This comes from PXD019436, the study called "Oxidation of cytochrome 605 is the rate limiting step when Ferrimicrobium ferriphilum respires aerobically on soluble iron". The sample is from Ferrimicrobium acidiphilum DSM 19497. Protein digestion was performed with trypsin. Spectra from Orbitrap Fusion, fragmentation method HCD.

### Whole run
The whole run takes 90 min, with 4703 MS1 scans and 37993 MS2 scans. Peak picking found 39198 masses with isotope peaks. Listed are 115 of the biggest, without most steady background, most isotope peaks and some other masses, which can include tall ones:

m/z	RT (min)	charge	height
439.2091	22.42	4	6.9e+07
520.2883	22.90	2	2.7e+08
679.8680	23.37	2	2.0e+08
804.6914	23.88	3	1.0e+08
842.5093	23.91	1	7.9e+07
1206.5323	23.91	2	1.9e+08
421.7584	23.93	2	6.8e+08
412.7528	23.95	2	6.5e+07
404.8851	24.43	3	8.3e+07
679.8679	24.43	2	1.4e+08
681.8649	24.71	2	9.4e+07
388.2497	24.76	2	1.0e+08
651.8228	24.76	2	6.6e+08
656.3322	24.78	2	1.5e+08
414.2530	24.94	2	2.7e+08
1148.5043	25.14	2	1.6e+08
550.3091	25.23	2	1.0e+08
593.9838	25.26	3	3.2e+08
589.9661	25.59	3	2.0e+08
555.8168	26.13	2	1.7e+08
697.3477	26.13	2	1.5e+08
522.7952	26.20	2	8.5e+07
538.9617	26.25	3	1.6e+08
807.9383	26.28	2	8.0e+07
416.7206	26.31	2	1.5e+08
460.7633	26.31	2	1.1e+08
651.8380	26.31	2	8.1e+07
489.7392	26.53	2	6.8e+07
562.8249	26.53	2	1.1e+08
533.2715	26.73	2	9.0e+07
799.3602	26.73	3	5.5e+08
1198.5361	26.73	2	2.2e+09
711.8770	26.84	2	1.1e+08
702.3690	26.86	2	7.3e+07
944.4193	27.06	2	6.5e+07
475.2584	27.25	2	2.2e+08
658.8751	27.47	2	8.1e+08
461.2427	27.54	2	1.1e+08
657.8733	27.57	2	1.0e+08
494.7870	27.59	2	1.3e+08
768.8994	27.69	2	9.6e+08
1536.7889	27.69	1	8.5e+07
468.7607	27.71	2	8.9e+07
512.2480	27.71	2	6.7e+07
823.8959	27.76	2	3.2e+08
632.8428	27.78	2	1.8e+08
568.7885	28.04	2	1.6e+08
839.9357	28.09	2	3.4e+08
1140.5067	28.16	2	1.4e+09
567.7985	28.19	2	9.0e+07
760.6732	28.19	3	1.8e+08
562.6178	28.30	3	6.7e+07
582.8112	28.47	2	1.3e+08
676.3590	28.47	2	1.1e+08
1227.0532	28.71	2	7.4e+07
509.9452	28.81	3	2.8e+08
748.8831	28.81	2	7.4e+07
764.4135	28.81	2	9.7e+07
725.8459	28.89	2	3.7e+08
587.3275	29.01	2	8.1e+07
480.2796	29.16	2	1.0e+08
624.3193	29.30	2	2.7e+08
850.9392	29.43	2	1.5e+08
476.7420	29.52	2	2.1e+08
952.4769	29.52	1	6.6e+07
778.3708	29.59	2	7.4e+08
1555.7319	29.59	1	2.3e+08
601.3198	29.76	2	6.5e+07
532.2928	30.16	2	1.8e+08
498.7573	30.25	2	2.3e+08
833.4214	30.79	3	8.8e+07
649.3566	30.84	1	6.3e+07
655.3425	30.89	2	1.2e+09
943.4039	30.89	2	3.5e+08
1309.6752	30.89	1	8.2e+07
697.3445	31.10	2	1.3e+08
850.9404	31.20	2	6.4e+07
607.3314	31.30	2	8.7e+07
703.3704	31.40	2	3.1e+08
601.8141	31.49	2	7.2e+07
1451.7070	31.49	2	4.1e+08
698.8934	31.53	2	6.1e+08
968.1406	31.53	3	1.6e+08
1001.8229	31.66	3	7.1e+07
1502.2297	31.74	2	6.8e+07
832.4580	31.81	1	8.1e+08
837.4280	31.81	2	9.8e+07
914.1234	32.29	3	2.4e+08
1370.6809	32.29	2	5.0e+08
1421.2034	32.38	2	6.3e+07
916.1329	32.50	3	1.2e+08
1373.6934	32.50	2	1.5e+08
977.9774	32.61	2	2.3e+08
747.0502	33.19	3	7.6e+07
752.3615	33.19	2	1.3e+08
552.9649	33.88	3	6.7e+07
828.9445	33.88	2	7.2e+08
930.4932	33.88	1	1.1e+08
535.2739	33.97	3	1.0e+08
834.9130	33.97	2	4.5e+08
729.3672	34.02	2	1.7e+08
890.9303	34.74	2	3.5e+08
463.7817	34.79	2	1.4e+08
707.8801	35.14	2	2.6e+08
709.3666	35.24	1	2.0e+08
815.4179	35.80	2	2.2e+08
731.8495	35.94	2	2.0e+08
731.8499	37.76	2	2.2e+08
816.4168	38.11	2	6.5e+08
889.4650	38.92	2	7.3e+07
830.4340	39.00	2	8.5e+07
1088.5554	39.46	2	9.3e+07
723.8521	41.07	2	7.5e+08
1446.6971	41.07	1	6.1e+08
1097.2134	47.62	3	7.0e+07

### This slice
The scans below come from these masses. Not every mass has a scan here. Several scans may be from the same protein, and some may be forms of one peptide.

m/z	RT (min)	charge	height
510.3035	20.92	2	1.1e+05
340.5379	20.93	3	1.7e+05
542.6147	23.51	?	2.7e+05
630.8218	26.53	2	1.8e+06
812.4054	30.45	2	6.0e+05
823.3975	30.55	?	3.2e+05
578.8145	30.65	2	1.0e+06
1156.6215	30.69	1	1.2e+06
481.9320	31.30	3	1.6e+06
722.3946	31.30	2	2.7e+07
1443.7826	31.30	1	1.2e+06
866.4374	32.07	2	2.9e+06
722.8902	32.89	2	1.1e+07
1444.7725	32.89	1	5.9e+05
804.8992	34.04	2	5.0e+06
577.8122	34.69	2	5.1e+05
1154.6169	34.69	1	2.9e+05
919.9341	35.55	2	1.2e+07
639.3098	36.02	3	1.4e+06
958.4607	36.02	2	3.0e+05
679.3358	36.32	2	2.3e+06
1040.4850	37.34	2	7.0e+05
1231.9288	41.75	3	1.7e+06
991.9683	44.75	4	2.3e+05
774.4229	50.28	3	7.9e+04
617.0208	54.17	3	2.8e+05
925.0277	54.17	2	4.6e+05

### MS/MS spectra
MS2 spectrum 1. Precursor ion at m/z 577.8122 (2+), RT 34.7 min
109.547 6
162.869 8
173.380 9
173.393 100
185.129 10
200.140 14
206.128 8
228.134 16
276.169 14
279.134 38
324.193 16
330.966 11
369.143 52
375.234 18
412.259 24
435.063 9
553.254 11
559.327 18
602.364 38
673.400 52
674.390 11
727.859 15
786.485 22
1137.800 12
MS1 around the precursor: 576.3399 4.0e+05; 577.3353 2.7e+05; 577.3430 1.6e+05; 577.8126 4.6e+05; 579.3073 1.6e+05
Sequence: (pyro)-QEQLANIVTR (confidence 99%)
Explained peaks:
109.547 6 n/a
162.869 8 n/a
173.380 9 n/a
173.393 100 n/a
185.129 10 n/a
200.140 14 n/a
206.128 8 n/a
228.134 16 n/a
276.169 14 y2
279.134 38 n/a
324.193 16 n/a
330.966 11 n/a
369.143 52 b3
375.234 18 y3
412.259 24 int(LANI)
435.063 9 n/a
553.254 11 b5
559.327 18 n/a
602.364 38 y5
673.400 52 y6
674.390 11 n/a
727.859 15 n/a
786.485 22 y7
1137.800 12 n/a

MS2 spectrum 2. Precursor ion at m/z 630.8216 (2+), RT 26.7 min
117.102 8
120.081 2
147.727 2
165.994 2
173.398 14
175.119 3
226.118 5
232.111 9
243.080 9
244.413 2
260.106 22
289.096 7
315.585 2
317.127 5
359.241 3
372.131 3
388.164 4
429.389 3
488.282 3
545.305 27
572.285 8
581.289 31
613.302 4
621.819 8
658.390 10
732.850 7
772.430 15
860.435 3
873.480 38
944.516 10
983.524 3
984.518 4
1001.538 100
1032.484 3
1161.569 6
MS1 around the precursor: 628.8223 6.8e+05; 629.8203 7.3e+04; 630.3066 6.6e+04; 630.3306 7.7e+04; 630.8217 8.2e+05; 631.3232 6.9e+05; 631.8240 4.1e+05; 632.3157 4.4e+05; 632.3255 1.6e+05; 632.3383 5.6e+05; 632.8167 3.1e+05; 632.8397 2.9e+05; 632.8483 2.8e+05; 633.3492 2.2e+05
Sequence: VC(cam)GATNLGEALR (confidence 99%)
Explained peaks:
117.102 8 n/a
120.081 2 n/a
147.727 2 n/a
165.994 2 n/a
173.398 14 n/a
175.119 3 y1
226.118 5 n/a
232.111 9 a2
243.080 9 n/a
244.413 2 n/a
260.106 22 b2
289.096 7 int(C(cam)GA)
315.585 2 n/a
317.127 5 b3
359.241 3 y3
372.131 3 n/a
388.164 4 b4
429.389 3 n/a
488.282 3 y4
545.305 27 y5
572.285 8 y11-H2O++
581.289 31 y11++
613.302 4 n/a
621.819 8 p-H2O++
658.390 10 y6
732.850 7 n/a
772.430 15 y7
860.435 3 n/a
873.480 38 y8
944.516 10 y9
983.524 3 y10-H2O
984.518 4 y10-NH3
1001.538 100 y10
1032.484 3 n/a
1161.569 6 y11

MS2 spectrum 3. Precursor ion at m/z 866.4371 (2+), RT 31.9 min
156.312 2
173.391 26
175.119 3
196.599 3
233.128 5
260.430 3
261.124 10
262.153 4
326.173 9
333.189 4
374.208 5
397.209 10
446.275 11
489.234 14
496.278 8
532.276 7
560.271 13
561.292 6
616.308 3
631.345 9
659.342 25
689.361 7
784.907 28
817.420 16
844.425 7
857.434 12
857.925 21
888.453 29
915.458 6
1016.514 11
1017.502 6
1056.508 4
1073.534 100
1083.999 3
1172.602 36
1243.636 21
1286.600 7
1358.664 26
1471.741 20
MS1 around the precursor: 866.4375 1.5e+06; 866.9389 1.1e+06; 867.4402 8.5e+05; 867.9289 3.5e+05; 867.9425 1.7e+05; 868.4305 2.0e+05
Sequence: YPLDAVGQAQQDLASR (confidence 99%)
Explained peaks:
156.312 2 n/a
173.391 26 n/a
175.119 3 y1
196.599 3 n/a
233.128 5 a2
260.430 3 n/a
261.124 10 b2
262.153 4 y2
326.173 9 int(PLD)
333.189 4 y3
374.208 5 b3
397.209 10 int(PLDA)
446.275 11 y4
489.234 14 b4
496.278 8 int(PLDAV)
532.276 7 a5
560.271 13 b5
561.292 6 y5
616.308 3 n/a
631.345 9 a6
659.342 25 b6
689.361 7 y6
784.907 28 y15++
817.420 16 y7
844.425 7 b8
857.434 12 p-H2O++
857.925 21 p-NH3++
888.453 29 y8
915.458 6 b9
1016.514 11 y9
1017.502 6 n/a
1056.508 4 y10-NH3
1073.534 100 y10
1083.999 3 n/a
1172.602 36 y11
1243.636 21 y12
1286.600 7 b12
1358.664 26 y13
1471.741 20 y14

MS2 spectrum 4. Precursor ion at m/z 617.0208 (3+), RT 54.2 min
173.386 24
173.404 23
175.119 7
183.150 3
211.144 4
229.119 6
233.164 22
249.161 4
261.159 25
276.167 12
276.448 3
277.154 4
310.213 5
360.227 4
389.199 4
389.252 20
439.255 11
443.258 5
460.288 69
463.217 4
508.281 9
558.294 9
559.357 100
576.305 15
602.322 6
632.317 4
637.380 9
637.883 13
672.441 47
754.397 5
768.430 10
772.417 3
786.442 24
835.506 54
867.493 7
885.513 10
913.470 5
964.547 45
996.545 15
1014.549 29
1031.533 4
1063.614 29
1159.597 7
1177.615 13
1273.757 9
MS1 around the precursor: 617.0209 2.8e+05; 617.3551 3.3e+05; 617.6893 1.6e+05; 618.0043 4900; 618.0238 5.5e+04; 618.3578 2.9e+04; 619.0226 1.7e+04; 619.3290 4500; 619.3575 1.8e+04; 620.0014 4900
Sequence: IFVSEPIVEYLVALTR (confidence 99%)
Explained peaks:
173.386 24 n/a
173.404 23 n/a
175.119 7 y1
183.150 3 int(PI-CO)
211.144 4 int(PI)
229.119 6 int(VE)
233.164 22 a2
249.161 4 int(YL-CO)
261.159 25 b2
276.167 12 y2
276.448 3 n/a
277.154 4 int(YL)
310.213 5 int(PIV)
360.227 4 b3
389.199 4 n/a
389.252 20 y3
439.255 11 int(EPIV)
443.258 5 y4-NH3
460.288 69 y4
463.217 4 int(FVSE)
508.281 9 n/a
558.294 9 b5-H2O
559.357 100 y5
576.305 15 b5
602.322 6 int(PIVEY)
632.317 4 n/a
637.380 9 y11++
637.883 13 y11++ isotope
672.441 47 y6
754.397 5 n/a
768.430 10 b7-H2O
772.417 3 n/a
786.442 24 b7
835.506 54 y7
867.493 7 b8-H2O
885.513 10 b8
913.470 5 n/a
964.547 45 y8
996.545 15 b9-H2O
1014.549 29 b9
1031.533 4 n/a
1063.614 29 y9
1159.597 7 b10-H2O
1177.615 13 b10
1273.757 9 y11

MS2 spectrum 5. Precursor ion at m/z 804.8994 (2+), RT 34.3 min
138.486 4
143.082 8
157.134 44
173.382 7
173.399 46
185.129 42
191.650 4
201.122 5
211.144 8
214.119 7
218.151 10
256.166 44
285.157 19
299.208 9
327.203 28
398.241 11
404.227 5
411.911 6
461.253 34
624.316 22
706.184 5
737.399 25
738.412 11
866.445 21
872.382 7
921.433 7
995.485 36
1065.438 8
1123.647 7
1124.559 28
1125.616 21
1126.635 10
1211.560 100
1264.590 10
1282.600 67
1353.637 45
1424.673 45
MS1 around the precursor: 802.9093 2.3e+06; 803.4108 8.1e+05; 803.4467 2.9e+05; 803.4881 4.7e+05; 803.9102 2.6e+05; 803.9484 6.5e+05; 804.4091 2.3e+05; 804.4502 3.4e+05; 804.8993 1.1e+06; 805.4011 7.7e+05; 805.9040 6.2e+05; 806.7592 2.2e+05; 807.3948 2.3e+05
Sequence: AIAAASEQ(deam)ELYGWAK (confidence 99%)
Explained peaks:
138.486 4 n/a
143.082 8 int(AA)
157.134 44 a2
173.382 7 n/a
173.399 46 n/a
185.129 42 b2
191.650 4 n/a
201.122 5 y2-NH3
211.144 8 n/a
214.119 7 int(AAA)
218.151 10 y2
256.166 44 b3
285.157 19 n/a
299.208 9 a4
327.203 28 b4
398.241 11 b5
404.227 5 y3
411.911 6 n/a
461.253 34 y4
624.316 22 y5
706.184 5 n/a
737.399 25 y6
738.412 11 n/a
866.445 21 y7
872.382 7 n/a
921.433 7 n/a
995.485 36 y8
1065.438 8 n/a
1123.647 7 n/a
1124.559 28 n/a
1125.616 21 n/a
1126.635 10 n/a
1211.560 100 y10
1264.590 10 y11-H2O
1282.600 67 y11
1353.637 45 y12
1424.673 45 y13

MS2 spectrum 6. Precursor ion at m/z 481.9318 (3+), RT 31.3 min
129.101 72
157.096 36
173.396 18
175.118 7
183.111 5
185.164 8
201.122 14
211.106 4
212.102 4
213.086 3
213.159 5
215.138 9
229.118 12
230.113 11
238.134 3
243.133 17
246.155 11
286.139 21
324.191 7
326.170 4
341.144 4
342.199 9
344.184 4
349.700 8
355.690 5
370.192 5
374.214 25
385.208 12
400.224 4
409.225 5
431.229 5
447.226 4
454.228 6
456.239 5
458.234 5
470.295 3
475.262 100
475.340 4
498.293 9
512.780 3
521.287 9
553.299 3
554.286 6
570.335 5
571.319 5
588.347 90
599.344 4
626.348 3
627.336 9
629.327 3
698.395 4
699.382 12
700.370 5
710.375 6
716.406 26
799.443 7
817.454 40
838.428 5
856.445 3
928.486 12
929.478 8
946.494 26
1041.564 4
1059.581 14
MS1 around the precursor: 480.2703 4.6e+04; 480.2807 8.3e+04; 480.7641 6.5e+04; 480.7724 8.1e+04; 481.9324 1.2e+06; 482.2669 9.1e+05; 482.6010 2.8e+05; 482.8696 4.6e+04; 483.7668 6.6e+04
Sequence: GVEVLETQLTQAR (confidence 99%)
Explained peaks:
129.101 72 a2
157.096 36 b2
173.396 18 n/a
175.118 7 y1
183.111 5 n/a
185.164 8 int(VL-CO)
201.122 14 int(VE-CO)
211.106 4 int(VE-H2O)
212.102 4 int(TQ-H2O)
213.086 3 n/a
213.159 5 int(VL)
215.138 9 int(LT)
229.118 12 int(VE)
230.113 11 int(TQ)
238.134 3 y4++
243.133 17 int(LE)
246.155 11 y2
286.139 21 b3
324.191 7 int(EVL-H2O)
326.170 4 int(LET-H2O)
341.144 4 n/a
342.199 9 int(EVL)
344.184 4 int(LET)
349.700 8 y6-H2O++
355.690 5 n/a
370.192 5 n/a
374.214 25 y3
385.208 12 b4
400.224 4 y7-H2O++
409.225 5 y7++
431.229 5 n/a
447.226 4 n/a
454.228 6 n/a
456.239 5 n/a
458.234 5 y4-NH3
470.295 3 a5
475.262 100 y4
475.340 4 n/a
498.293 9 b5
512.780 3 n/a
521.287 9 y9-H2O++
553.299 3 n/a
554.286 6 n/a
570.335 5 y5-H2O
571.319 5 y5-NH3
588.347 90 y5
599.344 4 a6
626.348 3 n/a
627.336 9 b6
629.327 3 n/a
698.395 4 y6-H2O
699.382 12 y6-NH3
700.370 5 n/a
710.375 6 b7-H2O
716.406 26 y6
799.443 7 y7-H2O
817.454 40 y7
838.428 5 b8-H2O
856.445 3 b8
928.486 12 y8-H2O
929.478 8 y8-NH3
946.494 26 y8
1041.564 4 y9-H2O
1059.581 14 y9

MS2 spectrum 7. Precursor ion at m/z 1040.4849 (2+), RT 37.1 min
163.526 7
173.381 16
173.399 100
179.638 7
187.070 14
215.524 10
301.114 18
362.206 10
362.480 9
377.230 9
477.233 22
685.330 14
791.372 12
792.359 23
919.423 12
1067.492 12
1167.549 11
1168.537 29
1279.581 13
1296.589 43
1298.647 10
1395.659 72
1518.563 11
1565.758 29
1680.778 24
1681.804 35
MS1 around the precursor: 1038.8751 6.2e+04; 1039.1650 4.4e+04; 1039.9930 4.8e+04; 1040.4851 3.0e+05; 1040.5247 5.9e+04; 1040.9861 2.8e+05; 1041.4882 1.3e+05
Sequence: GENVDGIVQTFQWQ(deam)N(deam)GGTK (confidence 60%) or GENVDGIVQTFQ(deam)WQN(deam)GGTK (confidence 20%) or GENVDGIVQ(deam)TFQWQN(deam)GGTK (confidence 5%)
Explained peaks (best match):
163.526 7 n/a
173.381 16 n/a
173.399 100 n/a
179.638 7 n/a
187.070 14 b2
215.524 10 n/a
301.114 18 b3
362.206 10 y4
362.480 9 n/a
377.230 9 n/a
477.233 22 y5
685.330 14 n/a
791.372 12 n/a
792.359 23 y7
919.423 12 n/a
1067.492 12 y9
1167.549 11 n/a
1168.537 29 y10
1279.581 13 y11-NH3
1296.589 43 y11
1298.647 10 n/a
1395.659 72 y12
1518.563 11 n/a
1565.758 29 y14
1680.778 24 y15
1681.804 35 n/a

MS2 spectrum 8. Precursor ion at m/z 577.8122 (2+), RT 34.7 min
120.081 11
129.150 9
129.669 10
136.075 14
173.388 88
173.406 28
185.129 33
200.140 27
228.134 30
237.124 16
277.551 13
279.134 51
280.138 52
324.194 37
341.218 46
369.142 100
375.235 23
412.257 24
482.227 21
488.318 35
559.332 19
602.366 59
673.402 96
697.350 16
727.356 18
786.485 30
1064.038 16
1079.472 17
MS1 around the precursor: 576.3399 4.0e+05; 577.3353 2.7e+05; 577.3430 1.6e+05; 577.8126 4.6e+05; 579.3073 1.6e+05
Same precursor as scan 1 and at about the same time. Recurring here: that scan's b3, y3, y5, y6 and y7.
Sequence: (pyro)-QEQLANIVTR (confidence 99%)
Explained peaks:
120.081 11 n/a
129.150 9 n/a
129.669 10 n/a
136.075 14 n/a
173.388 88 n/a
173.406 28 n/a
185.129 33 n/a
200.140 27 n/a
228.134 30 n/a
237.124 16 n/a
277.551 13 n/a
279.134 51 n/a
280.138 52 n/a
324.194 37 n/a
341.218 46 n/a
369.142 100 b3
375.235 23 y3
412.257 24 int(LANI)
482.227 21 b4
488.318 35 y4
559.332 19 n/a
602.366 59 y5
673.402 96 y6
697.350 16 n/a
727.356 18 n/a
786.485 30 y7
1064.038 16 n/a
1079.472 17 n/a

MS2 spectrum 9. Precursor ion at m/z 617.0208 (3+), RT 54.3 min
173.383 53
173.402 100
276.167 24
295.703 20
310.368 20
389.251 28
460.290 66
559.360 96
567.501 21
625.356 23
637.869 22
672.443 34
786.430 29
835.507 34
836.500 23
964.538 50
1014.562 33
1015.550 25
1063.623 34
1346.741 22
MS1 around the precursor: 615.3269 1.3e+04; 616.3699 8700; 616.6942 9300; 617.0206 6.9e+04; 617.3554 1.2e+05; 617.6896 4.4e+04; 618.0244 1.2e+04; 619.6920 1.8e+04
The same precursor as scan 4 and at about the same time. The peaks in common include scan 4's y2, y3, y4, y5, y6, y7, y8 and y9.
Sequence: IFVSEPIVEYLVALTR (confidence 99%)
Explained peaks:
173.383 53 n/a
173.402 100 n/a
276.167 24 y2
295.703 20 n/a
310.368 20 n/a
389.251 28 y3
460.290 66 y4
559.360 96 y5
567.501 21 n/a
625.356 23 n/a
637.869 22 n/a
672.443 34 y6
786.430 29 b7
835.507 34 y7
836.500 23 n/a
964.538 50 y8
1014.562 33 b9
1015.550 25 n/a
1063.623 34 y9
1346.741 22 n/a

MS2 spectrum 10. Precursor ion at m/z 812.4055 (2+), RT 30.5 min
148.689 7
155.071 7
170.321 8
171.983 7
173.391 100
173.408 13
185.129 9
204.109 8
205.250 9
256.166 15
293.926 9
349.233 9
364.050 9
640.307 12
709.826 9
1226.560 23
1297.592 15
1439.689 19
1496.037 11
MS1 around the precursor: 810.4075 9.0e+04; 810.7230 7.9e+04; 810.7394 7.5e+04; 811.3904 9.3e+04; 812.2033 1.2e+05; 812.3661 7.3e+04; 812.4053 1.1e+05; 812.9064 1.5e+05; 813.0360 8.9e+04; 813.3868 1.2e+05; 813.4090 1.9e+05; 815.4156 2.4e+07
Sequence: AIAAASEQELYGW(ox)AK (confidence 35%)
Explained peaks:
148.689 7 n/a
155.071 7 n/a
170.321 8 n/a
171.983 7 n/a
173.391 100 n/a
173.408 13 n/a
185.129 9 b2
204.109 8 n/a
205.250 9 n/a
256.166 15 b3
293.926 9 n/a
349.233 9 n/a
364.050 9 n/a
640.307 12 y5
709.826 9 n/a
1226.560 23 y10
1297.592 15 y11
1439.689 19 y13
1496.037 11 n/a

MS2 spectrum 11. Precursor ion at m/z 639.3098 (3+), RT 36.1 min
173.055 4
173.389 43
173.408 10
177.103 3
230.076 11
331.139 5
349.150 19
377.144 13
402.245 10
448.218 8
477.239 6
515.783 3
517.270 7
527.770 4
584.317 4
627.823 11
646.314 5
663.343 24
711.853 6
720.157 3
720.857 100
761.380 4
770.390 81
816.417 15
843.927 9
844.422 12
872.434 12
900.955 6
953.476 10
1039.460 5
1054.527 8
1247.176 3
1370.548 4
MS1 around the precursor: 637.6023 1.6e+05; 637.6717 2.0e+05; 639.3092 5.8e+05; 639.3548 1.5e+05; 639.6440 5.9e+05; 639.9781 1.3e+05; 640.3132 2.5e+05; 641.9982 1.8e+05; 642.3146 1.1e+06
Sequence: N(deam)GGFVDASLTHGLEN(deam)GLGR (confidence 98%)
Explained peaks:
173.055 4 b2
173.389 43 n/a
173.408 10 n/a
177.103 3 n/a
230.076 11 b3
331.139 5 n/a
349.150 19 a4
377.144 13 b4
402.245 10 y4
448.218 8 n/a
477.239 6 y9++
515.783 3 n/a
517.270 7 y5
527.770 4 y10++
584.317 4 n/a
627.823 11 y12++
646.314 5 y6
663.343 24 y13++
711.853 6 y14-H2O++
720.157 3 n/a
720.857 100 y14++
761.380 4 y15-H2O++
770.390 81 y15++
816.417 15 y8
843.927 9 y16++
844.422 12 y16++ isotope
872.434 12 y17++
900.955 6 n/a
953.476 10 y9
1039.460 5 n/a
1054.527 8 y10
1247.176 3 n/a
1370.548 4 n/a

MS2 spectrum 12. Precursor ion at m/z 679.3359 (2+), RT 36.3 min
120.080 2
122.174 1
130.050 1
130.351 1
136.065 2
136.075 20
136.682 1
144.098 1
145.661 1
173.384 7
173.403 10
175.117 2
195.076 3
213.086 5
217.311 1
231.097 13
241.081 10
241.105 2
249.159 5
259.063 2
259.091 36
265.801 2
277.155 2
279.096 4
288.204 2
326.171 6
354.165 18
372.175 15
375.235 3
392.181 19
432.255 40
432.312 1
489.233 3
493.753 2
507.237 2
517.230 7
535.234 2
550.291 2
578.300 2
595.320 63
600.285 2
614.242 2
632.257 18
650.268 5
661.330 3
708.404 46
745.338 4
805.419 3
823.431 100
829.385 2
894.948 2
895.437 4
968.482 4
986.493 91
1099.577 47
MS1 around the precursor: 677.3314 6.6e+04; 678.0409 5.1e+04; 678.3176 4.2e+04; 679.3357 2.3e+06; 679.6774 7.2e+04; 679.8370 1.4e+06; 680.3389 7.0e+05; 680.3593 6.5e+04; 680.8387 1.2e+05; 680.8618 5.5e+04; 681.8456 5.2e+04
Sequence: EELYDLYGSLR (confidence 99%)
Explained peaks:
120.080 2 n/a
122.174 1 n/a
130.050 1 n/a
130.351 1 n/a
136.065 2 n/a
136.075 20 imm. Y
136.682 1 n/a
144.098 1 n/a
145.661 1 n/a
173.384 7 n/a
173.403 10 n/a
175.117 2 y1
195.076 3 n/a
213.086 5 n/a
217.311 1 n/a
231.097 13 a2
241.081 10 b2-H2O
241.105 2 n/a
249.159 5 int(LY-CO)
259.063 2 n/a
259.091 36 b2
265.801 2 n/a
277.155 2 int(LY)
279.096 4 int(YD)
288.204 2 y2
326.171 6 n/a
354.165 18 b3-H2O
372.175 15 b3
375.235 3 y3
392.181 19 int(LYD)
432.255 40 y4
432.312 1 n/a
489.233 3 n/a
493.753 2 y8++
507.237 2 n/a
517.230 7 b4-H2O
535.234 2 b4
550.291 2 y9++
578.300 2 y5-NH3
595.320 63 y5
600.285 2 n/a
614.242 2 n/a
632.257 18 b5-H2O
650.268 5 b5
661.330 3 n/a
708.404 46 y6
745.338 4 b6-H2O
805.419 3 y7-H2O
823.431 100 y7
829.385 2 n/a
894.948 2 n/a
895.437 4 n/a
968.482 4 y8-H2O
986.493 91 y8
1099.577 47 y9

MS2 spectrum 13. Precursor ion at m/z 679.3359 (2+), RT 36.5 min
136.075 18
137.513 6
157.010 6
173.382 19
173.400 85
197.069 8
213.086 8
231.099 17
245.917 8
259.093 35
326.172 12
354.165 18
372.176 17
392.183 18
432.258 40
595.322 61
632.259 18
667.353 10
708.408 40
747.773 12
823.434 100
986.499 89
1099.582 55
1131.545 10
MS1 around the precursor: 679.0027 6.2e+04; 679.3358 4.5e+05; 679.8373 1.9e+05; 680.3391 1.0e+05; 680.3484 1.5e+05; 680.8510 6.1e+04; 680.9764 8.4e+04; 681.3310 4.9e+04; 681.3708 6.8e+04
Same precursor as scan 12 and at about the same time. Shared peaks include that scan's b2, b3, y4, y5, y6, y7, y8 and y9.
Sequence: EELYDLYGSLR (confidence 99%)
Explained peaks:
136.075 18 imm. Y
137.513 6 n/a
157.010 6 n/a
173.382 19 n/a
173.400 85 n/a
197.069 8 n/a
213.086 8 n/a
231.099 17 a2
245.917 8 n/a
259.093 35 b2
326.172 12 n/a
354.165 18 b3-H2O
372.176 17 b3
392.183 18 int(LYD)
432.258 40 y4
595.322 61 y5
632.259 18 b5-H2O
667.353 10 n/a
708.408 40 y6
747.773 12 n/a
823.434 100 y7
986.499 89 y8
1099.582 55 y9
1131.545 10 n/a

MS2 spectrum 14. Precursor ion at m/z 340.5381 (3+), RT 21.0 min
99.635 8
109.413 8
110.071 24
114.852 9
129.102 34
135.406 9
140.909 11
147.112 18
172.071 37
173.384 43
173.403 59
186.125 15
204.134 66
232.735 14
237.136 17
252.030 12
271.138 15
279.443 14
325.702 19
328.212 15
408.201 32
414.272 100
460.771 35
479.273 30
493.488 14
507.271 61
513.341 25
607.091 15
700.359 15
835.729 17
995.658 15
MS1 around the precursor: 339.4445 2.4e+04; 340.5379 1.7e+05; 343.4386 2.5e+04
Sequence: VGNVHVPIGK (confidence 99%)
Explained peaks:
99.635 8 n/a
109.413 8 n/a
110.071 24 imm. H
114.852 9 n/a
129.102 34 a2
135.406 9 n/a
140.909 11 n/a
147.112 18 y1
172.071 37 int(GN)
173.384 43 n/a
173.403 59 n/a
186.125 15 y2-H2O
204.134 66 y2
232.735 14 n/a
237.136 17 int(VH)
252.030 12 n/a
271.138 15 b3
279.443 14 n/a
325.702 19 y6++
328.212 15 n/a
408.201 32 int(GNVH)
414.272 100 y4
460.771 35 y9++
479.273 30 a5
493.488 14 n/a
507.271 61 b5
513.341 25 y5
607.091 15 n/a
700.359 15 n/a
835.729 17 n/a
995.658 15 n/a

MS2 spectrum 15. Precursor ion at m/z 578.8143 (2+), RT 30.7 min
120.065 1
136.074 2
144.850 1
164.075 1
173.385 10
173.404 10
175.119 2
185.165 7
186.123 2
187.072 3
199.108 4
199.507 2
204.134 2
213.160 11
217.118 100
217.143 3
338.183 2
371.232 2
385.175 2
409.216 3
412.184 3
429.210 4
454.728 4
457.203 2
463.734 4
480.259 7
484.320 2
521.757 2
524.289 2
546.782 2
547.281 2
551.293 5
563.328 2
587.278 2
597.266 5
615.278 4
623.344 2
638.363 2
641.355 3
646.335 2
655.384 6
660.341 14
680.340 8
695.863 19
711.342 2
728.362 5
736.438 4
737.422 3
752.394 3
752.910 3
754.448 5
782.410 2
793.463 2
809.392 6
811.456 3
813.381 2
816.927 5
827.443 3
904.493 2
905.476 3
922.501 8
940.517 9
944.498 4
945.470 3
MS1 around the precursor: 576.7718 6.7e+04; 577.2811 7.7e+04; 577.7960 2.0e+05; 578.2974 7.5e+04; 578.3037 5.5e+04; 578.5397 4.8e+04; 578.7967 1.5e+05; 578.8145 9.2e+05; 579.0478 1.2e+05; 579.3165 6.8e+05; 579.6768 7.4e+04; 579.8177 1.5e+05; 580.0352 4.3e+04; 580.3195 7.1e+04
Sequence: VLIGTNGVGEPT (confidence 99%)
Explained peaks:
120.065 1 y1
136.074 2 n/a
144.850 1 n/a
164.075 1 n/a
173.385 10 n/a
173.404 10 n/a
175.119 2 n/a
185.165 7 a2
186.123 2 n/a
187.072 3 int(GE)
199.108 4 y2-H2O
199.507 2 n/a
204.134 2 n/a
213.160 11 b2
217.118 100 y2
217.143 3 n/a
338.183 2 n/a
371.232 2 n/a
385.175 2 y4-H2O
409.216 3 n/a
412.184 3 n/a
429.210 4 n/a
454.728 4 n/a
457.203 2 n/a
463.734 4 n/a
480.259 7 n/a
484.320 2 b5
521.757 2 n/a
524.289 2 n/a
546.782 2 n/a
547.281 2 n/a
551.293 5 n/a
563.328 2 n/a
587.278 2 n/a
597.266 5 n/a
615.278 4 n/a
623.344 2 n/a
638.363 2 b7-NH3
641.355 3 n/a
646.335 2 n/a
655.384 6 b7
660.341 14 n/a
680.340 8 n/a
695.863 19 n/a
711.342 2 n/a
728.362 5 n/a
736.438 4 b8-H2O
737.422 3 b8-NH3
752.394 3 n/a
752.910 3 n/a
754.448 5 b8
782.410 2 n/a
793.463 2 b9-H2O
809.392 6 n/a
811.456 3 b9
813.381 2 y9-H2O
816.927 5 n/a
827.443 3 n/a
904.493 2 n/a
905.476 3 n/a
922.501 8 b10-H2O
940.517 9 b10
944.498 4 n/a
945.470 3 n/a

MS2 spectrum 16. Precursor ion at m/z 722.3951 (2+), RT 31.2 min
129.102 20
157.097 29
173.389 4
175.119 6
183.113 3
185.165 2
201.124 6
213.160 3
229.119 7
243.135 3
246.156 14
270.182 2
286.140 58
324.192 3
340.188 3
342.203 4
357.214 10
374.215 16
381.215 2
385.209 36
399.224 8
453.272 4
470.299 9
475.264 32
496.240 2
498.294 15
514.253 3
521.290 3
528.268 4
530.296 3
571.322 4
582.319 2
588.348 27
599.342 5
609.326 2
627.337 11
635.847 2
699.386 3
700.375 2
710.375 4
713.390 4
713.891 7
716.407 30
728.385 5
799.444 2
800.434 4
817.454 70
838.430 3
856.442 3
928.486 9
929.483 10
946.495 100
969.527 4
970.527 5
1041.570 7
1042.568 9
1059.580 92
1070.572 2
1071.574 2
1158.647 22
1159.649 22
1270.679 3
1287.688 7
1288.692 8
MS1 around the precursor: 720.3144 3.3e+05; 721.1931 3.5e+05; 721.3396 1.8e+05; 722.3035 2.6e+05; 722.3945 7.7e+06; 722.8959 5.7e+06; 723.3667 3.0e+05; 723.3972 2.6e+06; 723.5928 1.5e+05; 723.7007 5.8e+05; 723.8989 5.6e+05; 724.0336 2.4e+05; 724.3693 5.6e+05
Same neutral mass as scan 6, at another charge and at about the same time. Recurring here: that scan's y2, y3, y4, y5, y6, y7, y8 and y9.
Sequence: GVEVLETQLTQAR (confidence 99%)
Explained peaks:
129.102 20 a2
157.097 29 b2
173.389 4 n/a
175.119 6 y1
183.113 3 n/a
185.165 2 int(VL-CO)
201.124 6 int(VE-CO)
213.160 3 int(VL)
229.119 7 int(VE)
243.135 3 int(LE)
246.156 14 y2
270.182 2 n/a
286.140 58 b3
324.192 3 int(EVL-H2O)
340.188 3 n/a
342.203 4 int(EVL)
357.214 10 a4
374.215 16 y3
381.215 2 n/a
385.209 36 b4
399.224 8 n/a
453.272 4 n/a
470.299 9 a5
475.264 32 y4
496.240 2 n/a
498.294 15 b5
514.253 3 n/a
521.290 3 y9-H2O++
528.268 4 n/a
530.296 3 y9++
571.322 4 y5-NH3
582.319 2 n/a
588.348 27 y5
599.342 5 a6
609.326 2 b6-H2O
627.337 11 b6
635.847 2 n/a
699.386 3 y6-NH3
700.375 2 n/a
710.375 4 b7-H2O
713.390 4 p-H2O++
713.891 7 n/a
716.407 30 y6
728.385 5 b7
799.444 2 y7-H2O
800.434 4 y7-NH3
817.454 70 y7
838.430 3 b8-H2O
856.442 3 b8
928.486 9 y8-H2O
929.483 10 y8-H2O isotope
946.495 100 y8
969.527 4 b9
970.527 5 b9 isotope
1041.570 7 y9-H2O
1042.568 9 y9-H2O isotope
1059.580 92 y9
1070.572 2 b10
1071.574 2 b10 isotope
1158.647 22 y10
1159.649 22 y10 isotope
1270.679 3 n/a
1287.688 7 y11
1288.692 8 y11 isotope

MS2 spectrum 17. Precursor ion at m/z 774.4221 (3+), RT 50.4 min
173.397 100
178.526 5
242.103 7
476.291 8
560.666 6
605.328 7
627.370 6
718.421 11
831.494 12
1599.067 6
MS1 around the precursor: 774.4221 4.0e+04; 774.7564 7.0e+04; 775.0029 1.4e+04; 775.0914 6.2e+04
Sequence: WLGQIATVNTFSTALIETVTR (confidence 60%)
Explained peaks:
173.397 100 n/a
178.526 5 n/a
242.103 7 n/a
476.291 8 y4
560.666 6 n/a
605.328 7 y5
627.370 6 n/a
718.421 11 y6
831.494 12 y7
1599.067 6 n/a

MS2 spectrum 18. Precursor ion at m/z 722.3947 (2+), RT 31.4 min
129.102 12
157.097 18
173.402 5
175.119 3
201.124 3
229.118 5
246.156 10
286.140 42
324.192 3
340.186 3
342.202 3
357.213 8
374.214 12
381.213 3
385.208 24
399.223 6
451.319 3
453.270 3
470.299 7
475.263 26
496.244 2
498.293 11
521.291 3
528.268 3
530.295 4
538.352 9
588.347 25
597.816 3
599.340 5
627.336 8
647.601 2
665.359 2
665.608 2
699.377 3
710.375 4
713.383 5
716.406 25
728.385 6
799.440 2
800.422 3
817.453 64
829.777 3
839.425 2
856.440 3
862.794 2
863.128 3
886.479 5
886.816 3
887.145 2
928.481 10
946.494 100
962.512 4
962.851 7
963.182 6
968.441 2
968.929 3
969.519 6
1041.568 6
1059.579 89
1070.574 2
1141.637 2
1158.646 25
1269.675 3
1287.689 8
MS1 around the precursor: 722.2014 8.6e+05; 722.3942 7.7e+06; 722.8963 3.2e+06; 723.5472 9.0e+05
Same precursor as scan 16 and at about the same time. Recurring here: scan 16's y5, y6, y7, y8, y9, y9++, y10 and y11.
Sequence: GVEVLETQLTQAR (confidence 99%)
Explained peaks:
129.102 12 a2
157.097 18 b2
173.402 5 n/a
175.119 3 y1
201.124 3 int(VE-CO)
229.118 5 int(VE)
246.156 10 y2
286.140 42 b3
324.192 3 int(EVL-H2O)
340.186 3 n/a
342.202 3 int(EVL)
357.213 8 a4
374.214 12 y3
381.213 3 n/a
385.208 24 b4
399.223 6 n/a
451.319 3 n/a
453.270 3 n/a
470.299 7 a5
475.263 26 y4
496.244 2 n/a
498.293 11 b5
521.291 3 y9-H2O++
528.268 3 n/a
530.295 4 y9++
538.352 9 n/a
588.347 25 y5
597.816 3 n/a
599.340 5 a6
627.336 8 b6
647.601 2 n/a
665.359 2 n/a
665.608 2 n/a
699.377 3 y6-NH3
710.375 4 b7-H2O
713.383 5 p-H2O++
716.406 25 y6
728.385 6 b7
799.440 2 y7-H2O
800.422 3 y7-NH3
817.453 64 y7
829.777 3 n/a
839.425 2 n/a
856.440 3 b8
862.794 2 n/a
863.128 3 n/a
886.479 5 n/a
886.816 3 n/a
887.145 2 n/a
928.481 10 y8-H2O
946.494 100 y8
962.512 4 n/a
962.851 7 n/a
963.182 6 n/a
968.441 2 n/a
968.929 3 n/a
969.519 6 b9
1041.568 6 y9-H2O
1059.579 89 y9
1070.574 2 b10
1141.637 2 n/a
1158.646 25 y10
1269.675 3 b12
1287.689 8 y11

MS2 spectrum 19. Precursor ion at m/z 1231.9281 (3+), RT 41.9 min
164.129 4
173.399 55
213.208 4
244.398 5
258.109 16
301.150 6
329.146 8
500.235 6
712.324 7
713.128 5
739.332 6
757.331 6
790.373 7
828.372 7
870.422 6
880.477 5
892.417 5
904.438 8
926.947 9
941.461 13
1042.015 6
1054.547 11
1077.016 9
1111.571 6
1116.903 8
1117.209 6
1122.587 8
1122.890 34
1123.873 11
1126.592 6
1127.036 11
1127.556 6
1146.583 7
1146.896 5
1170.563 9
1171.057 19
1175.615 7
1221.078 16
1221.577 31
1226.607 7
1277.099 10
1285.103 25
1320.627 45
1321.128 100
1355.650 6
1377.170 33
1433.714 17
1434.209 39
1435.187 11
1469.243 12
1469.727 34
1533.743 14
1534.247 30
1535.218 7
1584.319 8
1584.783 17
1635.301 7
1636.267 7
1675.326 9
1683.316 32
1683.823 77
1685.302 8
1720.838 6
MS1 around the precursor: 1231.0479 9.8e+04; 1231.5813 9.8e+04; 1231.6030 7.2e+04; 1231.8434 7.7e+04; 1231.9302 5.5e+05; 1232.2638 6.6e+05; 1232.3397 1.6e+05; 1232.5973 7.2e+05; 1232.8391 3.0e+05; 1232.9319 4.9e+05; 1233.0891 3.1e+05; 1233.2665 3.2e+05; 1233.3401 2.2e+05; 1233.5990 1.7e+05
Sequence: AADAPTTEALLAQTSTALDSSVGVEEAVGDDREFTR (confidence 90%)
Explained peaks:
164.129 4 n/a
173.399 55 n/a
213.208 4 n/a
244.398 5 n/a
258.109 16 b3
301.150 6 a4
329.146 8 b4
500.235 6 int(PTTEA)
712.324 7 y12++
713.128 5 n/a
739.332 6 b8-H2O
757.331 6 b8
790.373 7 y14++
828.372 7 b9
870.422 6 n/a
880.477 5 n/a
892.417 5 n/a
904.438 8 n/a
926.947 9 y17++
941.461 13 b10
1042.015 6 n/a
1054.547 11 b11
1077.016 9 n/a
1111.571 6 n/a
1116.903 8 n/a
1117.209 6 n/a
1122.587 8 n/a
1122.890 34 n/a
1123.873 11 n/a
1126.592 6 n/a
1127.036 11 y21++
1127.556 6 n/a
1146.583 7 n/a
1146.896 5 n/a
1170.563 9 y22++
1171.057 19 y22++ isotope
1175.615 7 n/a
1221.078 16 y23++
1221.577 31 y23++ isotope
1226.607 7 n/a
1277.099 10 n/a
1285.103 25 y24++
1320.627 45 y25++
1321.128 100 y25++ isotope
1355.650 6 n/a
1377.170 33 y26++
1433.714 17 y27++
1434.209 39 y27++ isotope
1435.187 11 n/a
1469.243 12 y28++
1469.727 34 n/a
1533.743 14 y29++
1534.247 30 y29++ isotope
1535.218 7 n/a
1584.319 8 n/a
1584.783 17 n/a
1635.301 7 n/a
1636.267 7 b33++
1675.326 9 n/a
1683.316 32 y32++
1683.823 77 y32++ isotope
1685.302 8 n/a
1720.838 6 n/a

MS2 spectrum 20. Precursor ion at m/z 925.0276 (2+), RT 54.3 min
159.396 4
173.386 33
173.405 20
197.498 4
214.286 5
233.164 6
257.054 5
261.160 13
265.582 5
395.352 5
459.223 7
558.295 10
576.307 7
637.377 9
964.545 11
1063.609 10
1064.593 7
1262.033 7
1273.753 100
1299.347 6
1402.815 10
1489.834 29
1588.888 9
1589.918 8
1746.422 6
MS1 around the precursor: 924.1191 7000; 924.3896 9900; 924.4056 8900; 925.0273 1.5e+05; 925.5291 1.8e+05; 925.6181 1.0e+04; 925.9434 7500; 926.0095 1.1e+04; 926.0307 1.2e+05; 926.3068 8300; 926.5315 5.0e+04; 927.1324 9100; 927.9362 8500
Same neutral mass as scan 4, at another charge and at about the same time. Shared peaks include scan 4's b2, b5, y8, y9, y11 and y11++.
Sequence: IFVSEPIVEYLVALTR (confidence 90%)
Explained peaks:
159.396 4 n/a
173.386 33 n/a
173.405 20 n/a
197.498 4 n/a
214.286 5 n/a
233.164 6 a2
257.054 5 n/a
261.160 13 b2
265.582 5 n/a
395.352 5 n/a
459.223 7 n/a
558.295 10 b5-H2O
576.307 7 b5
637.377 9 y11++
964.545 11 y8
1063.609 10 y9
1064.593 7 n/a
1262.033 7 n/a
1273.753 100 y11
1299.347 6 n/a
1402.815 10 y12
1489.834 29 y13
1588.888 9 y14
1589.918 8 n/a
1746.422 6 n/a

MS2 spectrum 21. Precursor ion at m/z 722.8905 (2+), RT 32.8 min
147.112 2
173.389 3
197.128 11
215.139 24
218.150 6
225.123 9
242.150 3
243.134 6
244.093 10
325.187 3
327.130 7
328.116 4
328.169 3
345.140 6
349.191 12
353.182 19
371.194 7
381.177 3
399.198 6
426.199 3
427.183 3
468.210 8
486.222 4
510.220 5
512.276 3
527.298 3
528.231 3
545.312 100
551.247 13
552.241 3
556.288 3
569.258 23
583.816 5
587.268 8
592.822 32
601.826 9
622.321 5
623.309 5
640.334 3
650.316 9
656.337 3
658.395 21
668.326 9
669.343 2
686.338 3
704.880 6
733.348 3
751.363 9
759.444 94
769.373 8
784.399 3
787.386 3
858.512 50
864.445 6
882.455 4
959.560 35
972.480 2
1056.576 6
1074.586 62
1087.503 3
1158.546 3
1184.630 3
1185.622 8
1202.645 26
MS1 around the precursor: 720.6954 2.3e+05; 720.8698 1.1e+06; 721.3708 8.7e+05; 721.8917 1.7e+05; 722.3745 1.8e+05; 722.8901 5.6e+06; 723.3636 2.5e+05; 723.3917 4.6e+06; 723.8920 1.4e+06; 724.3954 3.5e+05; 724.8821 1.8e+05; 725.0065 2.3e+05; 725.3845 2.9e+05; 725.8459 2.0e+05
Sequence: EIQDTVTIPVMAK (confidence 99%)
Explained peaks:
147.112 2 y1
173.389 3 n/a
197.128 11 int(PV)
215.139 24 a2
218.150 6 y2
225.123 9 b2-H2O
242.150 3 int(IQ)
243.134 6 b2
244.093 10 int(QD)
325.187 3 n/a
327.130 7 int(QDT-H2O)
328.116 4 n/a
328.169 3 int(PVM)
345.140 6 int(QDT)
349.191 12 y3
353.182 19 b3-H2O
371.194 7 b3
381.177 3 n/a
399.198 6 n/a
426.199 3 n/a
427.183 3 n/a
468.210 8 b4-H2O
486.222 4 b4
510.220 5 n/a
512.276 3 n/a
527.298 3 n/a
528.231 3 n/a
545.312 100 y5
551.247 13 n/a
552.241 3 n/a
556.288 3 n/a
569.258 23 b5-H2O
583.816 5 n/a
587.268 8 b5
592.822 32 y11-H2O++
601.826 9 y11++
622.321 5 n/a
623.309 5 n/a
640.334 3 n/a
650.316 9 n/a
656.337 3 n/a
658.395 21 y6
668.326 9 b6-H2O
669.343 2 n/a
686.338 3 b6
704.880 6 n/a
733.348 3 n/a
751.363 9 n/a
759.444 94 y7
769.373 8 b7-H2O
784.399 3 n/a
787.386 3 b7
858.512 50 y8
864.445 6 n/a
882.455 4 b8-H2O
959.560 35 y9
972.480 2 n/a
1056.576 6 y10-H2O
1074.586 62 y10
1087.503 3 n/a
1158.546 3 n/a
1184.630 3 y11-H2O
1185.622 8 y11-NH3
1202.645 26 y11
Looks chimeric with: EAPAISKDPVADSTDLYAFR/3 at m/z 722.70, with 556.288 is y4; 784.399 is y6; 972.480 is y8; 1087.503 is y9; 1158.546 is y10

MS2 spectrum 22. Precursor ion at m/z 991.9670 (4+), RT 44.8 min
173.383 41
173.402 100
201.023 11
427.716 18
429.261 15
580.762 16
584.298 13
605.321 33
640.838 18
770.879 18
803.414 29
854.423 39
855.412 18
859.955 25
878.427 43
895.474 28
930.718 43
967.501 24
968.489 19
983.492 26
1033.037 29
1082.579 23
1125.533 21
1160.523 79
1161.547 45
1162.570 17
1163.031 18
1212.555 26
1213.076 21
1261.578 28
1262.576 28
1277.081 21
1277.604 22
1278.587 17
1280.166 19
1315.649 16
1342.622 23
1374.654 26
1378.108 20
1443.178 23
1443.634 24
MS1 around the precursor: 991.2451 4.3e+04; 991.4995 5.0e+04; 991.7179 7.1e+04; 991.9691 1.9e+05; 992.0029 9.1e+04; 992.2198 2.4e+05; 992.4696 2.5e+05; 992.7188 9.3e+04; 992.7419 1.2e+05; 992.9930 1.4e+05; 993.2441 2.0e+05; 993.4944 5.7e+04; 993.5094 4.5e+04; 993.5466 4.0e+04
Sequence: IGHFAEAQILEAMEVDYIDESEVLTPADESYHVDK isolated at M+1 (confidence 90%)
Explained peaks:
173.383 41 n/a
173.402 100 n/a
201.023 11 n/a
427.716 18 b8++
429.261 15 n/a
580.762 16 y10++
584.298 13 n/a
605.321 33 b11++
640.838 18 b12++
770.879 18 b14++
803.414 29 n/a
854.423 39 b8
855.412 18 n/a
859.955 25 n/a
878.427 43 n/a
895.474 28 n/a
930.718 43 n/a
967.501 24 b9
968.489 19 n/a
983.492 26 n/a
1033.037 29 n/a
1082.579 23 n/a
1125.533 21 n/a
1160.523 79 y10
1161.547 45 n/a
1162.570 17 n/a
1163.031 18 y20++
1212.555 26 y21++
1213.076 21 n/a
1261.578 28 y11
1262.576 28 y11 isotope
1277.081 21 y22++
1277.604 22 n/a
1278.587 17 n/a
1280.166 19 n/a
1315.649 16 n/a
1342.622 23 y23++
1374.654 26 y12
1378.108 20 y24++
1443.178 23 n/a
1443.634 24 n/a

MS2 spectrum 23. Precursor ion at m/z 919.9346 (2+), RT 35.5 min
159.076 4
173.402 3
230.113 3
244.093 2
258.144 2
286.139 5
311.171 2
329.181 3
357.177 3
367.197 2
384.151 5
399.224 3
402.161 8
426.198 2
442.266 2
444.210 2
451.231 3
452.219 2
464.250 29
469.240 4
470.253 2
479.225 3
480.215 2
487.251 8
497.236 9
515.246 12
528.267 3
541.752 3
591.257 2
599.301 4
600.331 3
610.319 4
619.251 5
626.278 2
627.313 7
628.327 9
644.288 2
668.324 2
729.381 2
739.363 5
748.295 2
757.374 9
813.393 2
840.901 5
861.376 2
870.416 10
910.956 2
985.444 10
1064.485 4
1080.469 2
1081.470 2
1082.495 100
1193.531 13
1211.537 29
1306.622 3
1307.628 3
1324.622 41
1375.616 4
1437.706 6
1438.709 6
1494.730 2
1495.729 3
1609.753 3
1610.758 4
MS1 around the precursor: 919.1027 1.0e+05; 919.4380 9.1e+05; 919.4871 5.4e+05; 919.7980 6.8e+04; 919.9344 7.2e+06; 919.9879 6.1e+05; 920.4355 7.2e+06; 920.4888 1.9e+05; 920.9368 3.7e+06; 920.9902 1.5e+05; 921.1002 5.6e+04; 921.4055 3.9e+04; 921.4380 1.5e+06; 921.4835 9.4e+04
Sequence: SAAN(deam)GIIEPN(deam)GWYPGYK (confidence 99%)
Explained peaks:
159.076 4 b2
173.402 3 n/a
230.113 3 b3
244.093 2 int(AN(deam)G)
258.144 2 n/a
286.139 5 int(N(deam)GI)
311.171 2 n/a
329.181 3 n/a
357.177 3 int(AN(deam)GI)
367.197 2 y3
384.151 5 b5-H2O
399.224 3 int(N(deam)GII)
402.161 8 b5
426.198 2 n/a
442.266 2 n/a
444.210 2 n/a
451.231 3 n/a
452.219 2 n/a
464.250 29 y4
469.240 4 n/a
470.253 2 n/a
479.225 3 n/a
480.215 2 n/a
487.251 8 a6
497.236 9 b6-H2O
515.246 12 b6
528.267 3 n/a
541.752 3 y9++
591.257 2 n/a
599.301 4 n/a
600.331 3 a7
610.319 4 b7-H2O
619.251 5 int(PN(deam)GWY)
626.278 2 n/a
627.313 7 y5
628.327 9 b7
644.288 2 n/a
668.324 2 n/a
729.381 2 a8
739.363 5 b8-H2O
748.295 2 n/a
757.374 9 b8
813.393 2 y6
840.901 5 y15++
861.376 2 n/a
870.416 10 y7
910.956 2 n/a
985.444 10 y8
1064.485 4 n/a
1080.469 2 n/a
1081.470 2 n/a
1082.495 100 y9
1193.531 13 y10-H2O
1211.537 29 y10
1306.622 3 y11-H2O
1307.628 3 y11-H2O isotope
1324.622 41 y11
1375.616 4 b13
1437.706 6 y12
1438.709 6 y12 isotope
1494.730 2 y13
1495.729 3 y13 isotope
1609.753 3 y14
1610.758 4 y14 isotope

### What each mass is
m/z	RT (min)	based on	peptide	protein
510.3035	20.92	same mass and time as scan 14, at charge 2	VGNVHVPIGK	rplA
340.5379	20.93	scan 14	VGNVHVPIGK	rplA
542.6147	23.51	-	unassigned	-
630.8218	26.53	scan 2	VC(cam)GATNLGEALR	pdxS
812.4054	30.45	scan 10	AIAAASEQELYGW(ox)AK (only a guess)	pdxS, if the peptide is right
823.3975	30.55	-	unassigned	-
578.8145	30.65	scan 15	VLIGTNGVGEPT	Leucine-binding protein domain-containing protein (A0A0D8FYA6)
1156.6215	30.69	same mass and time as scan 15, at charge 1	VLIGTNGVGEPT	Leucine-binding protein domain-containing protein (A0A0D8FYA6)
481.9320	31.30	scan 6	GVEVLETQLTQAR	divIVA
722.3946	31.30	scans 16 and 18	GVEVLETQLTQAR	divIVA
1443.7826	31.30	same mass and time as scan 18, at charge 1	GVEVLETQLTQAR	divIVA
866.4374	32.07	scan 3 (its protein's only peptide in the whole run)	YPLDAVGQAQQDLASR	qorA (rests on one peptide)
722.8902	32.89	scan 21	EIQDTVTIPVMAK	pdxS
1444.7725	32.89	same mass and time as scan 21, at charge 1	EIQDTVTIPVMAK	pdxS
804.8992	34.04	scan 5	AIAAASEQ(deam)ELYGWAK	pdxS
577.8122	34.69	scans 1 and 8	(pyro)-QEQLANIVTR	divIVA
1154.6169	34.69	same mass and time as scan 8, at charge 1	(pyro)-QEQLANIVTR	divIVA
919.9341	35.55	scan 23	SAAN(deam)GIIEPN(deam)GWYPGYK	Leucine-binding protein domain-containing protein (A0A0D8FYA6)
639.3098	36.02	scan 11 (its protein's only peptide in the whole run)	N(deam)GGFVDASLTHGLEN(deam)GLGR	puuB2 (rests on one peptide)
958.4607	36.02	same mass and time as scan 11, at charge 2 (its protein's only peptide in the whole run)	N(deam)GGFVDASLTHGLEN(deam)GLGR	puuB2 (rests on one peptide)
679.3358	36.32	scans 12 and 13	EELYDLYGSLR	Phosphotransferase enzyme family protein (A0A0D8FUK6)
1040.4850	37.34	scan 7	GENVDGIVQTFQWQ(deam)N(deam)GGTK (site uncertain)	Leucine-binding protein domain-containing protein (A0A0D8FYA6)
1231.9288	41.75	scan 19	AADAPTTEALLAQTSTALDSSVGVEEAVGDDREFTR	divIVA
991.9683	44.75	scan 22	IGHFAEAQILEAMEVDYIDESEVLTPADESYHVDK isolated at M+1	pdxS
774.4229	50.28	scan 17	WLGQIATVNTFSTALIETVTR (uncertain)	Phosphotransferase enzyme family protein (A0A0D8FUK6), if the peptide is right
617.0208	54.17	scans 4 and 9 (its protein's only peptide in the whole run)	IFVSEPIVEYLVALTR	ATPase family associated with various cellular activities (AAA) (A0A0D8FXS8) (rests on one peptide)
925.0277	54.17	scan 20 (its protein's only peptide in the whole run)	IFVSEPIVEYLVALTR	ATPase family associated with various cellular activities (AAA) (A0A0D8FXS8) (rests on one peptide)

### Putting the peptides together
- Scans 1, 6, 8, 16, 18 and 19: 3 peptides of Cell wall synthesis protein Wag31 (divIVA, A0A0D8FTM7). These scans cover residues 38-50, 146-155 and 176-211 of its 277 residues.
- Scans 2, 5, 21 and 22: 4 peptides of Pyridoxal 5'-phosphate synthase subunit PdxS (pdxS, A0A0D8FYU8). These scans cover residues 71-83, 86-120, 128-139 and 175-189 of its 295 residues. Scan 10 may belong here too.
- Scans 7, 15 and 23: 3 peptides of Leucine-binding protein domain-containing protein (FEAC_09740, A0A0D8FYA6). These scans cover residues 279-290, 298-314 and 388-406 of its 428 residues.